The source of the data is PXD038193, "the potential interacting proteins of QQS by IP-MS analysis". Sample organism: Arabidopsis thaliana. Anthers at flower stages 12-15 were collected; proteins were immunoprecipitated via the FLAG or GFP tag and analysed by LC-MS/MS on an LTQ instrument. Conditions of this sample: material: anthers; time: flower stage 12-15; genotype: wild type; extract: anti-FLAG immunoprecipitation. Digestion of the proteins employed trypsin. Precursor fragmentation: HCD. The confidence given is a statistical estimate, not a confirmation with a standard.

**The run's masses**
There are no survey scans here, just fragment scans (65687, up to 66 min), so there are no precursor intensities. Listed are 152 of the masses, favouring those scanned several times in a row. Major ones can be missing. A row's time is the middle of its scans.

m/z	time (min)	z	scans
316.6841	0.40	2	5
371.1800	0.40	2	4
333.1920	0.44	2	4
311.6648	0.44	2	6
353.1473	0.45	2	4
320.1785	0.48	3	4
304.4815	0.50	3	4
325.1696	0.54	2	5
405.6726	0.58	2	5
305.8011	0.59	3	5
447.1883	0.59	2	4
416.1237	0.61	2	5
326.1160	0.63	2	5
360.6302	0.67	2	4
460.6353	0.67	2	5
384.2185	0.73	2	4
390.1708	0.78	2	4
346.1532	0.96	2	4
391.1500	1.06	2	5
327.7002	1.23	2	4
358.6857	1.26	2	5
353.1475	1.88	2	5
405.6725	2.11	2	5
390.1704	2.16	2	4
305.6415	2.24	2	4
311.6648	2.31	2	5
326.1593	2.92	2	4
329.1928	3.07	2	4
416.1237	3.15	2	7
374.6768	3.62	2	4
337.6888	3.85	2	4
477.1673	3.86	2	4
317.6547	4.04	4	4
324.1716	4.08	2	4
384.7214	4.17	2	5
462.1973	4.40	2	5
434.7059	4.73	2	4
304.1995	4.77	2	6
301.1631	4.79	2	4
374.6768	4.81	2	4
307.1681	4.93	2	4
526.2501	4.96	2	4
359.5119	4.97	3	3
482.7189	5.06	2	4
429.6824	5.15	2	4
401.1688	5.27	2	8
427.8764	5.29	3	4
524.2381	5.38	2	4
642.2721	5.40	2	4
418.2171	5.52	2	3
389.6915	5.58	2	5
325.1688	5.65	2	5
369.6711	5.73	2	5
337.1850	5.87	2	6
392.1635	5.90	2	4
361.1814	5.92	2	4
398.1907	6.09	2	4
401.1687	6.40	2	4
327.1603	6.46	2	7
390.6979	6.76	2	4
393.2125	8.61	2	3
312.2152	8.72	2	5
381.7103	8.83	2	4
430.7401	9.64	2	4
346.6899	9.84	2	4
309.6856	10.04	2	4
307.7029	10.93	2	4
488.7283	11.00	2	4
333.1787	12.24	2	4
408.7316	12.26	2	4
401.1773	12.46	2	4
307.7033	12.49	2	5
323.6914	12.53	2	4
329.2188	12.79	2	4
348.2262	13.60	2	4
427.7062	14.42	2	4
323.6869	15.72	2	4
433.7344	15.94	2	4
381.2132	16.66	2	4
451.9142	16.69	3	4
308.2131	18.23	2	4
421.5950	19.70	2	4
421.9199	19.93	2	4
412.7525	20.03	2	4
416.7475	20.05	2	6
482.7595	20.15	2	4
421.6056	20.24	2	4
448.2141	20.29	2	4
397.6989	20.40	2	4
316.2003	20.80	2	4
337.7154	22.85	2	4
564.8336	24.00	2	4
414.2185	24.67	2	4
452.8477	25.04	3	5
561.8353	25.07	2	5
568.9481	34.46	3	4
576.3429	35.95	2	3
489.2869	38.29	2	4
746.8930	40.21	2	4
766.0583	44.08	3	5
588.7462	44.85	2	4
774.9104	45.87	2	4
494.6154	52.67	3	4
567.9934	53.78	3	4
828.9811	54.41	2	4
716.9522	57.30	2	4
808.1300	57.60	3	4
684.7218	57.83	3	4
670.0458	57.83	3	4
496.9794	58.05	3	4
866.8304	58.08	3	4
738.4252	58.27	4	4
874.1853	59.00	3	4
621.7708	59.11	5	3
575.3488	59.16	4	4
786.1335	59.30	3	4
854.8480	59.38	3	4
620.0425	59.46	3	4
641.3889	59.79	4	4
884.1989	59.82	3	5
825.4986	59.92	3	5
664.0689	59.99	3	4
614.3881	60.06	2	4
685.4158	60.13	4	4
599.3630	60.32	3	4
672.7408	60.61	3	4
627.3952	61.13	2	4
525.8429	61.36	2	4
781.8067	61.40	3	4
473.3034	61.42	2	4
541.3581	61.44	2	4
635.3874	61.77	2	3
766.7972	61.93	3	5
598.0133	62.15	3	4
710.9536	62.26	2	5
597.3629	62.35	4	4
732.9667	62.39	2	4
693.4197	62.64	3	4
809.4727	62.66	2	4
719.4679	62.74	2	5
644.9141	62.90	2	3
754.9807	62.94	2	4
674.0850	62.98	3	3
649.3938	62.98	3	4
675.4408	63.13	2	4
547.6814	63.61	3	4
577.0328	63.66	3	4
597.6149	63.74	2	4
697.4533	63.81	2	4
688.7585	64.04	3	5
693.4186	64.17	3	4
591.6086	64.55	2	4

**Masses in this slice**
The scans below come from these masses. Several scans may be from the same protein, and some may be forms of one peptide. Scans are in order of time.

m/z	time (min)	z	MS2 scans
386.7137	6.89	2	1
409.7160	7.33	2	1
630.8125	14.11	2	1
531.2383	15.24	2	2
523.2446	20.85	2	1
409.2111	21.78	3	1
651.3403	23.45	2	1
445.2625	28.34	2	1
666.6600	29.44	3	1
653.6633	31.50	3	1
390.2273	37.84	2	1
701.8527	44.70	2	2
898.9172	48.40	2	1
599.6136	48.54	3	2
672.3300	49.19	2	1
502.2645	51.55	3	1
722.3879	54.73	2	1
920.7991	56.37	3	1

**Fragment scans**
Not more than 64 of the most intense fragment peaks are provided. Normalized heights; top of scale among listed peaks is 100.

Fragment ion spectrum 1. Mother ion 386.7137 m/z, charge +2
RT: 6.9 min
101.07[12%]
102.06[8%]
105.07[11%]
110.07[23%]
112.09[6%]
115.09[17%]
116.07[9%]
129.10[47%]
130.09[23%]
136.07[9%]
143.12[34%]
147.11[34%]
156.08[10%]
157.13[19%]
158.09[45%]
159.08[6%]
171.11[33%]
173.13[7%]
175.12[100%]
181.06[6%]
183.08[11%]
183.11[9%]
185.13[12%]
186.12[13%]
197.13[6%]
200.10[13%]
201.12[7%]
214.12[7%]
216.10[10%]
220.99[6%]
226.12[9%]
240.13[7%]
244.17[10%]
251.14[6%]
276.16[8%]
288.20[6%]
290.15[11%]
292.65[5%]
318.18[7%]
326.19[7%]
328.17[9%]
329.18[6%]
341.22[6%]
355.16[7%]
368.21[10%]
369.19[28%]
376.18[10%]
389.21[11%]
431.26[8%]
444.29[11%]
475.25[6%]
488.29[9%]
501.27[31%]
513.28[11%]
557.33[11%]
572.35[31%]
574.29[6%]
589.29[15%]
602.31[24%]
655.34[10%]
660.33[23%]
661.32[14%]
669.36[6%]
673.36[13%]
Fragment assignments:
| m/z | ion |
|---|---|
| 147.11 | y1 +K |
| 276.16 | y2 +E |
| 501.27 | y4 +PQ |
| 251.14 | y4++ |
| 602.31 | y5 +T |
| 171.11 | b2 +VA |
| 129.10 | y1-H2O |
| 130.09 | y1-NH3 |
| 292.65 | y5-H2O++ |
| 655.34 | y6-H2O |
| 328.17 | y6-H2O++ |
| 143.12 | a2 |
| 244.17 | a3 |
| 355.16 | PQE internal |
| 101.07 | Imm-Q |
| 102.06 | Imm-E |
Candidates, best first:
* VATPQEK (98%)

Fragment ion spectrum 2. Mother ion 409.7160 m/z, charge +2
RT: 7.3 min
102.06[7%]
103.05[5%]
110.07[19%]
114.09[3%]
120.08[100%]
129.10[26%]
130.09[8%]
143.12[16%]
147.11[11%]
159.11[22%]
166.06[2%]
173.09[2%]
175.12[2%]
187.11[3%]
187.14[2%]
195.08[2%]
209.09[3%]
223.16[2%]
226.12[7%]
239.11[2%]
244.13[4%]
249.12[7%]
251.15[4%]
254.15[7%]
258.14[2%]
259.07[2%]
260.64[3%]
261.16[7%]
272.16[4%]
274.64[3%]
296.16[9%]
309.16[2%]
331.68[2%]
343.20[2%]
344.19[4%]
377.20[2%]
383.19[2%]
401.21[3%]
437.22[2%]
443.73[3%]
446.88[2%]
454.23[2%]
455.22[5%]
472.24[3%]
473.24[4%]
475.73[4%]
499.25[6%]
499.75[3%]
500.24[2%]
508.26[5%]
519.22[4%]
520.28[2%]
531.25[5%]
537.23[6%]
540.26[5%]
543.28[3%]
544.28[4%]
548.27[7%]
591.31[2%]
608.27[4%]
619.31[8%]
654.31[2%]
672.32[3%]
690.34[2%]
Fragment assignments:
| m/z | ion |
|---|---|
| 147.11 | y1 +K |
| 173.09 | b2 +TA |
| 272.16 | b3 +V |
| 401.21 | b4 +E |
| 472.24 | b5 +A |
| 543.28 | b6 +A |
| 672.32 | b7 +E |
| 129.10 | y1-H2O |
| 130.09 | y1-NH3 |
| 258.14 | y2-H2O |
| 254.15 | b3-H2O |
| 383.19 | b4-H2O |
| 454.23 | b5-H2O |
| 654.31 | b7-H2O |
| 102.06 | Imm-E |
Candidates, best first:
* TAVEAAEK (75%)

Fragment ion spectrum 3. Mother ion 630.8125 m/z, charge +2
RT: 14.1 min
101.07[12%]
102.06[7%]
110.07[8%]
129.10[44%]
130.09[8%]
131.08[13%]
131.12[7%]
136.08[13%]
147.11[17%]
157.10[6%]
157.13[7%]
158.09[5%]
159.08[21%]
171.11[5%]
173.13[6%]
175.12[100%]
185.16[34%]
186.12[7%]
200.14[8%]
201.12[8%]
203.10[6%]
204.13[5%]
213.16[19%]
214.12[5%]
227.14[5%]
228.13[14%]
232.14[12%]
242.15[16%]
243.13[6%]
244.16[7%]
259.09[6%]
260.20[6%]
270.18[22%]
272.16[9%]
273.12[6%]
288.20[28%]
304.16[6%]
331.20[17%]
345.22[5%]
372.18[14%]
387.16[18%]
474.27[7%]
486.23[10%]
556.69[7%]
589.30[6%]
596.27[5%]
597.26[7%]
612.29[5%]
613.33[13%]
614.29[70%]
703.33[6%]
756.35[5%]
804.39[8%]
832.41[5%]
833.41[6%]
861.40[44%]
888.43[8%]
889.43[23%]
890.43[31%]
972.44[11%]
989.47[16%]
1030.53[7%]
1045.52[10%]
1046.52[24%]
Fragment assignments:
| m/z | ion |
|---|---|
| 175.12 | y1 +R |
| 232.14 | y2 +G |
| 345.22 | y3 +I |
| 474.27 | y4 +E |
| 589.30 | y5 +D |
| 703.33 | y6 +N |
| 804.39 | y7 +T |
| 861.40 | y8 +G |
| 989.47 | y9 +Q |
| 159.08 | b2 +SA |
| 272.16 | b3 +L |
| 158.09 | y1-NH3 |
| 972.44 | y9-NH3 |
| 486.23 | y9-H2O++ |
| 131.08 | a2 |
| 244.16 | a3 |
| 273.12 | GTN internal |
| 101.07 | Imm-Q |
| 102.06 | Imm-E |
Candidates, best first:
* SALQGTNDEIGR (99%)

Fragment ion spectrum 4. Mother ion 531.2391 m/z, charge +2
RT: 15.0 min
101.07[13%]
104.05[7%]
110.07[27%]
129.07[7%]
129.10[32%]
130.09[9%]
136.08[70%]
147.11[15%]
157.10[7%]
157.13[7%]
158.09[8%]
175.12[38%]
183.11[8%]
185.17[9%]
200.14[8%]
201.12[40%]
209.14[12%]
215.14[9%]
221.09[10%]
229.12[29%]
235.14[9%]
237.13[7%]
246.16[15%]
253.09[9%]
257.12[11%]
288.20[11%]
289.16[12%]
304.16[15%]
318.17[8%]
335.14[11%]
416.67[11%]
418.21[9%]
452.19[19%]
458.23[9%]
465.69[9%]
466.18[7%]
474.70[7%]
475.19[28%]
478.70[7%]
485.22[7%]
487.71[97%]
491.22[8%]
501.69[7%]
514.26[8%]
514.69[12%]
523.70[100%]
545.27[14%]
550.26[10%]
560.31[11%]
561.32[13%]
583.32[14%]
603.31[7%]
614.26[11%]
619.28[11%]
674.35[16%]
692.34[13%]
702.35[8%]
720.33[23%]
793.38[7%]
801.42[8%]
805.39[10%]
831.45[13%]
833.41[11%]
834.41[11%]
Fragment assignments:
| m/z | ion |
|---|---|
| 175.12 | y1 +R |
| 485.22 | y3 +YM(ox) |
| 614.26 | y4 +E |
| 221.09 | b2 +YG |
| 335.14 | b3 +N |
| 158.09 | y1-NH3 |
| 550.26 | y4-CH4SO |
| 834.41 | y7-CH4SO |
| 104.05 | Imm-M |
| 136.08 | Imm-Y |
Candidates, best first:
* YGNIEYM(ox)R (98%)

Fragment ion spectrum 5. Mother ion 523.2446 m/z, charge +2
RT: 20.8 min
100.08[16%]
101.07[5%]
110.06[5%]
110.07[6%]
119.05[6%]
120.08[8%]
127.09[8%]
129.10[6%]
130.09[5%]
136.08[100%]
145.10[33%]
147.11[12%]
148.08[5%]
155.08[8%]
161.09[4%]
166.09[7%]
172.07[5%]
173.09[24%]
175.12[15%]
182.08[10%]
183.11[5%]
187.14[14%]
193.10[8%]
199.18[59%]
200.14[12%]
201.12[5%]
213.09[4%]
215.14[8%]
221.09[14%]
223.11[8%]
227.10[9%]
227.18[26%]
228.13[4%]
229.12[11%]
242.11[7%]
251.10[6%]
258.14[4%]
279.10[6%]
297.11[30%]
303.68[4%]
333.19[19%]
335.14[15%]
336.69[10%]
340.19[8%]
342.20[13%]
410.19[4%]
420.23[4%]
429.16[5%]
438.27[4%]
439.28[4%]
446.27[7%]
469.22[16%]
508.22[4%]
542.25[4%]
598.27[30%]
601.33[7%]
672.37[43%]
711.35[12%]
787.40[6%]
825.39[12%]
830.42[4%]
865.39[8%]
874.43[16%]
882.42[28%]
Relative to scan 4, this peptide measures about 15.99 Da lighter. Shared peaks include that scan's b2, b3 and y1. Moved by the same mass: that scan's y3 to 469.22, y4 to 598.27.
Fragment assignments:
| m/z | ion |
|---|---|
| 175.12 | y1 +R |
| 469.22 | y3 +YM |
| 598.27 | y4 +E |
| 711.35 | y5 +I |
| 825.39 | y6 +N |
| 882.42 | y7 +G |
| 221.09 | b2 +YG |
| 335.14 | b3 +N |
| 865.39 | y7-NH3 |
| 193.10 | a2 |
| 136.08 | Imm-Y |
Candidates, best first:
* YGNIEYMR (99%)

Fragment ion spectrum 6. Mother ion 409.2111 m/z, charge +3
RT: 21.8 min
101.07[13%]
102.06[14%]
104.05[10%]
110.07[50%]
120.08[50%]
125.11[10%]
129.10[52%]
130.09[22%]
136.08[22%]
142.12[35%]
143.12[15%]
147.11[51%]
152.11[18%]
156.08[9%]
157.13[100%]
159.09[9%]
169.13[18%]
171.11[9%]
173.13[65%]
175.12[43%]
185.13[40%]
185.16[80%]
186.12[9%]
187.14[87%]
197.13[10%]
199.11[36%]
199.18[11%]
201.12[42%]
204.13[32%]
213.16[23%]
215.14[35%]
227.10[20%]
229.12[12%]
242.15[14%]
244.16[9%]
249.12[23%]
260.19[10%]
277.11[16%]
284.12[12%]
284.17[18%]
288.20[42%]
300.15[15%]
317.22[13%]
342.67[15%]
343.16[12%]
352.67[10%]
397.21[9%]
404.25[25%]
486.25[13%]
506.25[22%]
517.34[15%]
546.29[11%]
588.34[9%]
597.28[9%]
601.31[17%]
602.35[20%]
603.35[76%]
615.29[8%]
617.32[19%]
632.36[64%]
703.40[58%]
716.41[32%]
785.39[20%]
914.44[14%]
Fragment assignments:
| m/z | ion |
|---|---|
| 147.11 | y1 +K |
| 284.17 | y2 +H |
| 486.25 | y4 +AM |
| 615.29 | y5 +E |
| 785.39 | y7 +GL |
| 914.44 | y8 +E |
| 506.25 | y9++ +P |
| 215.14 | b2 +LT |
| 129.10 | y1-H2O |
| 130.09 | y1-NH3 |
| 597.28 | y5-H2O |
| 197.13 | b2-H2O |
| 187.14 | a2 |
| 284.12 | PEG internal |
| 300.15 | EGL internal |
| 397.21 | PEGL internal |
| 102.06 | Imm-E |
| 104.05 | Imm-M |
| 110.07 | Imm-H |
Candidates, best first:
* LTPEGLEAMHK (99%)

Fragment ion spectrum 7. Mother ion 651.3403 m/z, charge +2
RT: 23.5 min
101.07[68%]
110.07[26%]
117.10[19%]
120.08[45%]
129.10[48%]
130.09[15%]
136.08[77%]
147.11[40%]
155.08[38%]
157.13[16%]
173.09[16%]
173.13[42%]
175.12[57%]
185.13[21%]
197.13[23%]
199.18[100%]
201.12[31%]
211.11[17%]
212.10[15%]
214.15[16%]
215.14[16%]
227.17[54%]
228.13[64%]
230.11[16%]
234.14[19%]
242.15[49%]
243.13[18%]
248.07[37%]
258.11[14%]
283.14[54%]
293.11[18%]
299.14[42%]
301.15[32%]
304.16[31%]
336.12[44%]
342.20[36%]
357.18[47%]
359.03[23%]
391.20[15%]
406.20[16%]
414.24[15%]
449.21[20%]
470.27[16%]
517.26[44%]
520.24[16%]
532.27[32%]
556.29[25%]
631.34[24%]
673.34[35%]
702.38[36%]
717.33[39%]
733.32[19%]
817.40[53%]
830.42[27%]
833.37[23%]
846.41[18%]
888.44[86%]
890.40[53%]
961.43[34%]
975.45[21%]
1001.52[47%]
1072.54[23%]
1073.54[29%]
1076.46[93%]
Fragment assignments:
| m/z | ion |
|---|---|
| 175.12 | y1 +R |
| 304.16 | y2 +E |
| 532.27 | y4 +VE |
| 631.34 | y5 +V |
| 702.38 | y6 +A |
| 817.40 | y7 +D |
| 888.44 | y8 +A |
| 1001.52 | y9 +L |
| 173.09 | b2 +AT |
| 301.15 | b3 +Q |
| 414.24 | b4 +L |
| 556.29 | y10-H2O++ |
| 155.08 | b2-H2O |
| 283.14 | b3-H2O |
| 258.11 | ADA internal |
| 357.18 | ADAV internal |
| 101.07 | Imm-Q |
Candidates, best first:
* ATQLADAVVEER (99%)
Probable co-eluting peptide: ILDAGC(cam)GVGGPMR (2+, m/z 651.82): b2 227.17, b3 342.20, y5 517.26, y7 673.34, y8 833.37, y9 890.40, y10 961.43, y11 1076.46

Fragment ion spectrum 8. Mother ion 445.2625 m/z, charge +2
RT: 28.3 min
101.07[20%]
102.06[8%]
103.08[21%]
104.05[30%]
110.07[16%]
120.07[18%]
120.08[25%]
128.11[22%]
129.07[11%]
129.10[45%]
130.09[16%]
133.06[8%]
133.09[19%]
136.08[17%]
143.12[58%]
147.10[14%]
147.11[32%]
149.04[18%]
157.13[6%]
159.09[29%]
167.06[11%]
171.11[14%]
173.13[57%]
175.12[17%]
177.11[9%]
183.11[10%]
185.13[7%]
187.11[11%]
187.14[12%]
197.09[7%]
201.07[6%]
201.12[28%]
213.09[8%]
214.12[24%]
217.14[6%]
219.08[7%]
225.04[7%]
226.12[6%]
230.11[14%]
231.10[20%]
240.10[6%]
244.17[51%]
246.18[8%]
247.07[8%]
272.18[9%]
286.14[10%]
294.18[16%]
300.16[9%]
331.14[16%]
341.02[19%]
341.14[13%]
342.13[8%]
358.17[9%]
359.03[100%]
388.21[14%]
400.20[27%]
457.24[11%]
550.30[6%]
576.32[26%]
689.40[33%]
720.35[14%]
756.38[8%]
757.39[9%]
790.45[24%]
Fragment assignments:
| m/z | ion |
|---|---|
| 147.11 | y1 +K |
| 246.18 | y2 +V |
| 576.32 | y5 +GC(cam)L |
| 689.40 | y6 +L |
| 790.45 | y7 +T |
| 201.12 | b2 +VT |
| 129.10 | y1-H2O |
| 130.09 | y1-NH3 |
| 183.11 | b2-H2O |
| 173.13 | a2 |
Candidates, best first:
* VTLGC(cam)LVK (99%)

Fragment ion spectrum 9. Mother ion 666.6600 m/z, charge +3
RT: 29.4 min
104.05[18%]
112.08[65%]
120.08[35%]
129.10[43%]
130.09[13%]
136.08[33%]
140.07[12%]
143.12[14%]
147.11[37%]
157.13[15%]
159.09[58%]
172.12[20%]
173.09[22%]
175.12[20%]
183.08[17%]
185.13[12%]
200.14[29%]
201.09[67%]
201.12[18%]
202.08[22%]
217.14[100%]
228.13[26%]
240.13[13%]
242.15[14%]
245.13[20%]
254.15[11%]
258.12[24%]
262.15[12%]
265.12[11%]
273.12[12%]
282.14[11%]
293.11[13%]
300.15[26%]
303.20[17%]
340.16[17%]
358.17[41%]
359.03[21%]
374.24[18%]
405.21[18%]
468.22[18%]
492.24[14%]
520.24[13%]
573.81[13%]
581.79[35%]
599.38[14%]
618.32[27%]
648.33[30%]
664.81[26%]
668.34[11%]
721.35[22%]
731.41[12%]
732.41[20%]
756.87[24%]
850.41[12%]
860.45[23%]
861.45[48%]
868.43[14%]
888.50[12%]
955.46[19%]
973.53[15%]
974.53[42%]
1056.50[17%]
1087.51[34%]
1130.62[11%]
Fragment assignments:
| m/z | ion |
|---|---|
| 147.11 | y1 +K |
| 868.43 | y8 |
| 955.46 | y9 +S |
| 1056.50 | y10 +T |
| 664.81 | y13++ +SNA |
| 721.35 | y14++ +I |
| 756.87 | y15++ +A |
| 201.09 | b2 +EA |
| 300.15 | b3 +V |
| 129.10 | y1-H2O |
| 130.09 | y1-NH3 |
| 850.41 | y8-H2O |
| 520.24 | y10-NH3++ |
| 183.08 | b2-H2O |
| 282.14 | b3-H2O |
| 468.22 | b4-H2O |
| 173.09 | a2 |
| 202.08 | SGG internal |
| 273.12 | SNA internal |
| 159.09 | Imm-W |
Candidates, best first:
* EAVWAISNATSGGNHDQIK (99%)

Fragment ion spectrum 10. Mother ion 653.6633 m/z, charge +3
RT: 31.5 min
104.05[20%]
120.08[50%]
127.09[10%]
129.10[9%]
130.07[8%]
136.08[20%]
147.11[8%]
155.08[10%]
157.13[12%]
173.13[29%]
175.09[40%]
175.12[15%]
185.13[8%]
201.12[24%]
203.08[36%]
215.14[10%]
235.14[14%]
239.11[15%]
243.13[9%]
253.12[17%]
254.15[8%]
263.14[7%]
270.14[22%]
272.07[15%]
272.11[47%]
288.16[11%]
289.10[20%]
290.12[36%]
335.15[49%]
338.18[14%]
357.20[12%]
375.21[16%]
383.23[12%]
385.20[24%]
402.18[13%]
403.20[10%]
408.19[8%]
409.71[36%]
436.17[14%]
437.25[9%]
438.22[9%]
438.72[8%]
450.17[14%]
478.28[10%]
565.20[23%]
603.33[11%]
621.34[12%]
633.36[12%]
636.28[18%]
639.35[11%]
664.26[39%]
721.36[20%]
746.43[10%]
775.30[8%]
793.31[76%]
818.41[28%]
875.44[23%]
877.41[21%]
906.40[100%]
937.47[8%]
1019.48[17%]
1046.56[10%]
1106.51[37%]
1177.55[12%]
Fragment assignments:
| m/z | ion |
|---|---|
| 175.12 | y1 +R |
| 478.28 | y4 +GFV |
| 721.36 | y7 +GGE |
| 818.41 | y8 +P |
| 409.71 | y8++ |
| 875.44 | y9 +G |
| 438.22 | y9++ |
| 239.11 | b2 +TH |
| 338.18 | b3 +V |
| 437.25 | b4 +V |
| 639.35 | b6 +TT |
| 937.47 | b10 |
| 621.34 | b6-H2O |
| 120.08 | Imm-F |
Candidates, best first:
* THVVTTPGSGFGPGGEGFVR (99%)

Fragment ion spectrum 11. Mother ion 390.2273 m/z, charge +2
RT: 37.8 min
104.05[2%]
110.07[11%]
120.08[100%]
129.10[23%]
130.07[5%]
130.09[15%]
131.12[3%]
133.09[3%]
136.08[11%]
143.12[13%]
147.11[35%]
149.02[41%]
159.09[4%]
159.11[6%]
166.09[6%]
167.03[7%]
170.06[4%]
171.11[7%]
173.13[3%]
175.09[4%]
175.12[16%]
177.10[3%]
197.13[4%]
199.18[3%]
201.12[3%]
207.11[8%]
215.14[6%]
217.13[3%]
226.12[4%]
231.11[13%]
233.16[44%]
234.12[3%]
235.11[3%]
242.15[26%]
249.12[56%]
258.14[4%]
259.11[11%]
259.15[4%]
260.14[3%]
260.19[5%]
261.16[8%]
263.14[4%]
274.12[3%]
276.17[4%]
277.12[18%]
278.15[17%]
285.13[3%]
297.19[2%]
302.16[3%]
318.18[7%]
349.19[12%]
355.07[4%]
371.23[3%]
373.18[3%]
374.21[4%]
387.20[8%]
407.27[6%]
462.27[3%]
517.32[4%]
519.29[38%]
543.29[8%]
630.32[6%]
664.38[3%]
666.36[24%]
Fragment assignments:
| m/z | ion |
|---|---|
| 147.11 | y1 +K |
| 278.15 | y2 +M |
| 349.19 | y3 +A |
| 462.27 | y4 +L |
| 519.29 | y5 +G |
| 666.36 | y6 +F |
| 261.16 | b2 +LF |
| 318.18 | b3 +G |
| 129.10 | y1-H2O |
| 130.09 | y1-NH3 |
| 260.14 | y2-H2O |
| 233.16 | a2 |
| 143.12 | GL-CO internal |
| 171.11 | GL internal |
| 242.15 | GLA internal |
| 104.05 | Imm-M |
| 120.08 | Imm-F |
Candidates, best first:
* LFGLAMK (99%)

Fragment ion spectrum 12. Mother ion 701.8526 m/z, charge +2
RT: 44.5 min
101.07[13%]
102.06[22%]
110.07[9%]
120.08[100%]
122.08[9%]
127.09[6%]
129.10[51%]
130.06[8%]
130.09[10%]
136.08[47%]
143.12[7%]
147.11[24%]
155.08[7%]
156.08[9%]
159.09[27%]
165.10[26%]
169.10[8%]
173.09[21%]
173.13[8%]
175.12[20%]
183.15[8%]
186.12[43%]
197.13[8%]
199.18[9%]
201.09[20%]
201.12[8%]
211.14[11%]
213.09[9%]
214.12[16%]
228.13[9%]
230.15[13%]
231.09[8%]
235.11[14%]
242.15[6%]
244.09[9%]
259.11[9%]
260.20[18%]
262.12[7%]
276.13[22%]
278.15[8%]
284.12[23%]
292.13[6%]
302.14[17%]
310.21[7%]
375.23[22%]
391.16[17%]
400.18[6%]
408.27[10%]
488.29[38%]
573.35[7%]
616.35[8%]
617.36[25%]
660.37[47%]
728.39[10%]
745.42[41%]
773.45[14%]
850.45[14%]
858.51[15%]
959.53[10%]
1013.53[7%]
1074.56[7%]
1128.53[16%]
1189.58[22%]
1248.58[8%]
Fragment assignments:
| m/z | ion |
|---|---|
| 175.12 | y1 +R |
| 660.37 | y6 |
| 773.45 | y7 +L |
| 959.53 | y8 +W |
| 1074.56 | y9 +D |
| 1189.58 | y10 +D |
| 214.12 | b2 +NV |
| 186.12 | a2 |
| 159.09 | Imm-W |
Candidates, best first:
* NVDDWLPITSSR (99%)

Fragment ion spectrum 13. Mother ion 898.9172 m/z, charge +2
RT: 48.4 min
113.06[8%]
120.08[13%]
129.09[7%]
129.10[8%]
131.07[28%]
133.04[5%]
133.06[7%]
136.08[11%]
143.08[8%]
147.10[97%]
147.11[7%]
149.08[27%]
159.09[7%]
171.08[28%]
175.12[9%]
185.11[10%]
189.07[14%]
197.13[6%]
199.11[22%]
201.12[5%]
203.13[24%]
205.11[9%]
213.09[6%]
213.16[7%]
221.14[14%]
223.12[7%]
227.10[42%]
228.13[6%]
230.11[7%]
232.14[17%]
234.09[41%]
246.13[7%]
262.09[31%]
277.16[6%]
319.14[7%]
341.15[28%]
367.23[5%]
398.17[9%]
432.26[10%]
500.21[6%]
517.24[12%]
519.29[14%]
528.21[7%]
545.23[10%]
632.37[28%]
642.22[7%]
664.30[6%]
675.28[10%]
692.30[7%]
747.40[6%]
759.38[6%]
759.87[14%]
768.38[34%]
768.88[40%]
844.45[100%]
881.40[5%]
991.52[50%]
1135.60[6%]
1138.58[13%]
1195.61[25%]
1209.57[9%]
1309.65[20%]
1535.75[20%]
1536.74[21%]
Fragment assignments:
| m/z | ion |
|---|---|
| 175.12 | y1 +R |
| 232.14 | y2 +G |
| 432.26 | y4 +TV |
| 519.29 | y5 +S |
| 632.37 | y6 +L |
| 747.40 | y7 +D |
| 844.45 | y8 +P |
| 991.52 | y9 +F |
| 1138.58 | y10 +F |
| 1195.61 | y11 +G |
| 1309.65 | y12 +N |
| 1535.75 | y14 +PE |
| 768.38 | y14++ |
| 262.09 | b2 +C(cam)T |
| 759.38 | y14-H2O++ |
| 759.87 | y14-NH3++ |
| 642.22 | b6-NH3 |
| 133.04 | a1 |
| 234.09 | a2 |
| 199.11 | TP internal |
| 201.12 | LS internal |
| 213.09 | PD internal |
| 227.10 | PE internal |
| 319.14 | NGF internal |
| 341.15 | PEN internal |
| 398.17 | PENG internal |
| 545.23 | PENGF internal |
| 692.30 | PENGFF internal |
| 120.08 | Imm-F |
| 768.88 | y14++ 13C |
| 1536.74 | y14 13C |
Candidates, best first:
* C(cam)TPENGFFPDLSTVGR (99%)

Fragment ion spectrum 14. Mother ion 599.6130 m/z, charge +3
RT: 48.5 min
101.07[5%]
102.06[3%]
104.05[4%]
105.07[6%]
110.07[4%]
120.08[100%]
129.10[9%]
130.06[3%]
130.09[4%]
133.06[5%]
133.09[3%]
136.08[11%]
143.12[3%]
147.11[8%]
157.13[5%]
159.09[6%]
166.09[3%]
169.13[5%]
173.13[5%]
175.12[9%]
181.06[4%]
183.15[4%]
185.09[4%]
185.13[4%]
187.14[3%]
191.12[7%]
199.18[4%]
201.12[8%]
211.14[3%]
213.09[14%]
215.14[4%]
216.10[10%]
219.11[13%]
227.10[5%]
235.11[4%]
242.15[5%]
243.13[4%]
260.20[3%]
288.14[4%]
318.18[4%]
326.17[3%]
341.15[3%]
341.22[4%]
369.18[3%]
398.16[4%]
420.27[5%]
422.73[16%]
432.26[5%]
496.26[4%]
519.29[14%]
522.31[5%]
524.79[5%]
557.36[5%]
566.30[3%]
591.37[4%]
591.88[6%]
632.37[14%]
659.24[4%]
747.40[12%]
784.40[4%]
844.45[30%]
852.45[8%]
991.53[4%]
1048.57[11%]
Same neutral mass as scan 13, in a different charge state and at about the same time. Shared peaks include that scan's y1, y4, y5, y6, y7, y8 and y9.
Fragment assignments:
| m/z | ion |
|---|---|
| 175.12 | y1 +R |
| 432.26 | y4 +TVG |
| 519.29 | y5 +S |
| 632.37 | y6 +L |
| 747.40 | y7 +D |
| 844.45 | y8 +P |
| 422.73 | y8++ |
| 991.53 | y9 +F |
| 496.26 | y9++ |
| 659.24 | b6 |
| 173.13 | LS-CO internal |
| 185.09 | PD-CO internal |
| 201.12 | LS internal |
| 213.09 | PD internal |
| 227.10 | PE internal |
| 326.17 | PDL internal |
| 341.15 | PEN internal |
| 398.16 | PENG internal |
| 102.06 | Imm-E |
| 120.08 | Imm-F |
Candidates, best first:
* C(cam)TPENGFFPDLSTVGR (99%)

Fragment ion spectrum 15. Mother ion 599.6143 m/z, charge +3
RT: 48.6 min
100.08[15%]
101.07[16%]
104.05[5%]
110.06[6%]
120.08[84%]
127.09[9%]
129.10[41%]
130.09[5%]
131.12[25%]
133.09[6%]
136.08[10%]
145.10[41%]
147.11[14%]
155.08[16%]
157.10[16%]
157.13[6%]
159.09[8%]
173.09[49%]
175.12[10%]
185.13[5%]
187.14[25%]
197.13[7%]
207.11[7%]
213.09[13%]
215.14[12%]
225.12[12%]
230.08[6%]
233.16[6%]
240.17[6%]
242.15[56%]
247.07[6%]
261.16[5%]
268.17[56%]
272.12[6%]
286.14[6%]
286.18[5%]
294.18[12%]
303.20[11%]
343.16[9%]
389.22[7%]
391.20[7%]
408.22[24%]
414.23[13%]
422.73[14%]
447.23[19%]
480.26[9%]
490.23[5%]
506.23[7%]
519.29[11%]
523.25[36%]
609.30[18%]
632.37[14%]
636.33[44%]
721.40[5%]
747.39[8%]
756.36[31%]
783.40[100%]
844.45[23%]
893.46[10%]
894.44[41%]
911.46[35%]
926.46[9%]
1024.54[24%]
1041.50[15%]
The same neutral mass as scan 13, at another charge and at about the same time. The peaks in common include scan 13's y1, y5, y6, y7 and y8.
Fragment assignments:
| m/z | ion |
|---|---|
| 175.12 | y1 +R |
| 519.29 | y5 |
| 632.37 | y6 +L |
| 747.39 | y7 +D |
| 844.45 | y8 +P |
| 422.73 | y8++ |
| 120.08 | Imm-F |
Candidates, best first:
* C(cam)TPENGFFPDLSTVGR (90%)
Probable co-eluting peptide: ATLQFLDNFK (2+, m/z 598.82): y1 147.11, b2 173.09, b3 286.18, y2 294.18, y3 408.22, b4 414.23, y4 523.25, y5 636.33, y6 783.40, y7 911.46, y8 1024.54

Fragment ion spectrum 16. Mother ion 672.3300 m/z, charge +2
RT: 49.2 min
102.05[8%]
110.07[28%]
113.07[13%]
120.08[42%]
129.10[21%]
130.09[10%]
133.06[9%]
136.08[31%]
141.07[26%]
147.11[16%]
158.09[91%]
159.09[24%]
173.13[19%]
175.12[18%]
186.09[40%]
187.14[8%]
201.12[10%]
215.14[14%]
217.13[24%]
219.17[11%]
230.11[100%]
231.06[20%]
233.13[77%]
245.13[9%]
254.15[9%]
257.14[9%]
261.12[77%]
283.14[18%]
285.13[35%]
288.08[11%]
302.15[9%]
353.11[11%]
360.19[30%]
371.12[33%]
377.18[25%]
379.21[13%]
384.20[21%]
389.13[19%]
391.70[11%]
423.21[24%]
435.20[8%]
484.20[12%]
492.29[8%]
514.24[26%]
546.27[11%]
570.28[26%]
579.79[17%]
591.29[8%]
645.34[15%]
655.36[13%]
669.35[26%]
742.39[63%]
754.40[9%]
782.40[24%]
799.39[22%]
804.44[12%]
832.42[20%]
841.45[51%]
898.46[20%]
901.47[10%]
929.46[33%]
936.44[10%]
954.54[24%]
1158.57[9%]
Fragment assignments:
| m/z | ion |
|---|---|
| 133.06 | y1 +N |
| 230.11 | y2 +P |
| 377.18 | y3 +F |
| 514.24 | y4 +H |
| 799.39 | y6 +WV |
| 898.46 | y7 +V |
| 1158.57 | y9 +PY |
| 579.79 | y9++ |
| 186.09 | b2 +NA |
| 283.14 | b3 +P |
| 158.09 | a2 |
| 360.19 | PYV internal |
| 384.20 | VHF internal |
| 423.21 | WVH internal |
| 546.27 | PYVW internal |
| 570.28 | WVHF internal |
| 645.34 | PYVWV internal |
| 782.40 | PYVWVH internal |
| 110.07 | Imm-H |
| 120.08 | Imm-F |
| 136.08 | Imm-Y |
| 159.09 | Imm-W |
Candidates, best first:
* NAPYVWVHFPN (99%)

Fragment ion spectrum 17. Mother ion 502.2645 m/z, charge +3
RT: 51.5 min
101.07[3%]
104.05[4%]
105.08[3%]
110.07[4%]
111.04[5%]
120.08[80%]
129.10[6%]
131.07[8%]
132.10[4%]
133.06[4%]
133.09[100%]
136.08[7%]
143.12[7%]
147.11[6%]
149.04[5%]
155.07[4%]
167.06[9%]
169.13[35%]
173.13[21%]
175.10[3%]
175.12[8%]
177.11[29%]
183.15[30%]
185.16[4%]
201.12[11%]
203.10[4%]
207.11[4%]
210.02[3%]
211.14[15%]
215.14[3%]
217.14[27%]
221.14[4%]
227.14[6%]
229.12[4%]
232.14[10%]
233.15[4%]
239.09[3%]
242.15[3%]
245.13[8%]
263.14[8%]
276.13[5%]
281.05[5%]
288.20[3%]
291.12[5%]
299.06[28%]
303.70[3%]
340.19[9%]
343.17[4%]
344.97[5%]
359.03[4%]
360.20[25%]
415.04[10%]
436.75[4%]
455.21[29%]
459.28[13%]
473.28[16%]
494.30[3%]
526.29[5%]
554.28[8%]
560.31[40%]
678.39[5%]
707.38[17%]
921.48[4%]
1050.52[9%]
Fragment assignments:
| m/z | ion |
|---|---|
| 175.12 | y1 +R |
| 232.14 | y2 +G |
| 360.20 | y3 +Q |
| 473.28 | y4 +I |
| 560.31 | y5 +S |
| 707.38 | y6 +F |
| 921.48 | y8 +DV |
| 1050.52 | y9 +E |
| 245.13 | b2 +LM |
| 343.17 | y3-NH3 |
| 217.14 | a2 |
| 340.19 | PIE internal |
| 455.21 | PIED internal |
| 554.28 | PIEDV internal |
| 101.07 | Imm-Q |
| 104.05 | Imm-M |
| 120.08 | Imm-F |
Candidates, best first:
* LMPIEDVFSIQGR (99%)

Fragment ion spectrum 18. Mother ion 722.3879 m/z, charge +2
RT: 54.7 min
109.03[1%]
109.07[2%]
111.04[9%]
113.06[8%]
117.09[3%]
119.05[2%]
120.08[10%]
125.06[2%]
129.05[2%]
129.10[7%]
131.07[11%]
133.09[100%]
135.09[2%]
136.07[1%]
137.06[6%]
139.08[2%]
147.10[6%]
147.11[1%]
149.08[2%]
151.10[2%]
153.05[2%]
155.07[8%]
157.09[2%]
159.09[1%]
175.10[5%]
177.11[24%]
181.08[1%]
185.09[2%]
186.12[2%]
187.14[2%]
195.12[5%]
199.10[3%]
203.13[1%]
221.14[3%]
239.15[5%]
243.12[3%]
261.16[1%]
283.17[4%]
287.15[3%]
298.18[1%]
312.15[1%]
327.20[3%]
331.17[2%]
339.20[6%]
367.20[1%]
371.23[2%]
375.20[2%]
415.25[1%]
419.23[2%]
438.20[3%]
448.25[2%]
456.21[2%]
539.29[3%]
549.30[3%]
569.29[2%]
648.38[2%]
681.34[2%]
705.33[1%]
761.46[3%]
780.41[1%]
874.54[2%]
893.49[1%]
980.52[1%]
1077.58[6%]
Fragment assignments:
| m/z | ion |
|---|---|
| 147.11 | y1 +K |
| 261.16 | y2 +N |
| 681.34 | y5 +C(cam)FL |
| 780.41 | y6 +V |
| 893.49 | y7 +L |
| 980.52 | y8 +S |
| 1077.58 | y9 +P |
| 539.29 | y9++ |
| 367.20 | b4 |
| 129.10 | y1-H2O |
| 339.20 | a4 |
| 120.08 | Imm-F |
Candidates, best first:
* (pyro)-QVGVPSLVC(cam)FLNK (90%)

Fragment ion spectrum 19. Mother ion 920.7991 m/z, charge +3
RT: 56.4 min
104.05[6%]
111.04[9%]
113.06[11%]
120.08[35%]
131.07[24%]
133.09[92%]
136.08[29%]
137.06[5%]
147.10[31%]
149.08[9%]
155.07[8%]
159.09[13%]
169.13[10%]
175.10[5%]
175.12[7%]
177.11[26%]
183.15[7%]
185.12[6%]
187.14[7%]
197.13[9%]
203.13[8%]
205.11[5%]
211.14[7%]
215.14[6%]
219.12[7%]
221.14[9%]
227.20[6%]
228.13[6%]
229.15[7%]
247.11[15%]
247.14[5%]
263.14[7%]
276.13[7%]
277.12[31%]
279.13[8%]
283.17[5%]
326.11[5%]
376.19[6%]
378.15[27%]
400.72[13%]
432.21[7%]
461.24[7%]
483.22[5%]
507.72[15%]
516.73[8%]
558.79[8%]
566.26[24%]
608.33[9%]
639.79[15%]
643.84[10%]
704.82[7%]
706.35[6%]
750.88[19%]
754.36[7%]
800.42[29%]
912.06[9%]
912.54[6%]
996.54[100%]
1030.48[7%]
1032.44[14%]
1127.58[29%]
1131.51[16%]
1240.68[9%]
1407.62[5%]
Fragment assignments:
| m/z | ion |
|---|---|
| 175.12 | y1 +R |
| 461.24 | y4 +TGQ |
| 800.42 | y7 +PLE |
| 400.72 | y7++ |
| 996.54 | y9 +PV |
| 1127.58 | y10 +M |
| 1240.68 | y11 +I |
| 247.11 | b2 +M(ox)V |
| 378.15 | b3 +M |
| 1032.44 | b10 |
| 1131.51 | b11 +V |
| 1407.62 | b13 +FE |
| 219.12 | a2 |
| 376.19 | VFE internal |
| 483.22 | PGDNV internal |
| 104.05 | Imm-M |
| 120.08 | Imm-F |
Candidates, best first:
* M(ox)VMPGDNVTAVFELIMPVPLETGQR (85%)

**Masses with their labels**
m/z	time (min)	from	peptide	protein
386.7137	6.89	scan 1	VATPQEK	DAP
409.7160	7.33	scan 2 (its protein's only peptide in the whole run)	TAVEAAEK (uncertain)	RING-type E3 ubiquitin transferase (A0A5S9Y9P0), if the peptide is right (rests on one peptide)
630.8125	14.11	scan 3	SALQGTNDEIGR	TUFA
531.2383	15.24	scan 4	YGNIEYM(ox)R	DAP
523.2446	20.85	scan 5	YGNIEYMR	DAP
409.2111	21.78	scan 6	LTPEGLEAMHK	DAP
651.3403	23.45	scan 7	ATQLADAVVEER	SQE5
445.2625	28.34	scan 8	VTLGC(cam)LVK	-
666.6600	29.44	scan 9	EAVWAISNATSGGNHDQIK	IMPA6
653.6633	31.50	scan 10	THVVTTPGSGFGPGGEGFVR	DAP
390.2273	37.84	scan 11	LFGLAMK	SQE5 (or a close relative)
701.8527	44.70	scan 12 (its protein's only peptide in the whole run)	NVDDWLPITSSR	LHT2 (or a close relative) (rests on one peptide)
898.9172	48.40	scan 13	C(cam)TPENGFFPDLSTVGR	DAP
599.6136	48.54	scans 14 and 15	C(cam)TPENGFFPDLSTVGR	DAP
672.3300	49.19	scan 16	NAPYVWVHFPN	DAP
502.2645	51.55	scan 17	LMPIEDVFSIQGR	TUFA
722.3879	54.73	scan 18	(pyro)-QVGVPSLVC(cam)FLNK	TUFA
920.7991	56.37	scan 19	M(ox)VMPGDNVTAVFELIMPVPLETGQR	TUFA

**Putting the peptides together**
- Scans 1, 4, 5, 6, 10, 13, 14, 15 and 16: 6 peptides of LL-diaminopimelate aminotransferase, chloroplastic (DAP, Q93ZN9). These scans cover residues 46-52, 210-233, 358-368, 396-406 and 420-439 of its 461 residues.
- Scans 3, 17, 18 and 19: 4 peptides of Elongation factor Tu, mitochondrial (TUFA, Q9ZT91). These scans cover residues 180-192, 232-243, 269-281 and 410-434 of its 454 residues.
- Scans 7 and 11: 2 peptides of Squalene epoxidase 5 (SQE5, O65404). These scans cover residues 30-41 and 477-483 of its 516 residues. 1 of the peptides could also come from a close relative.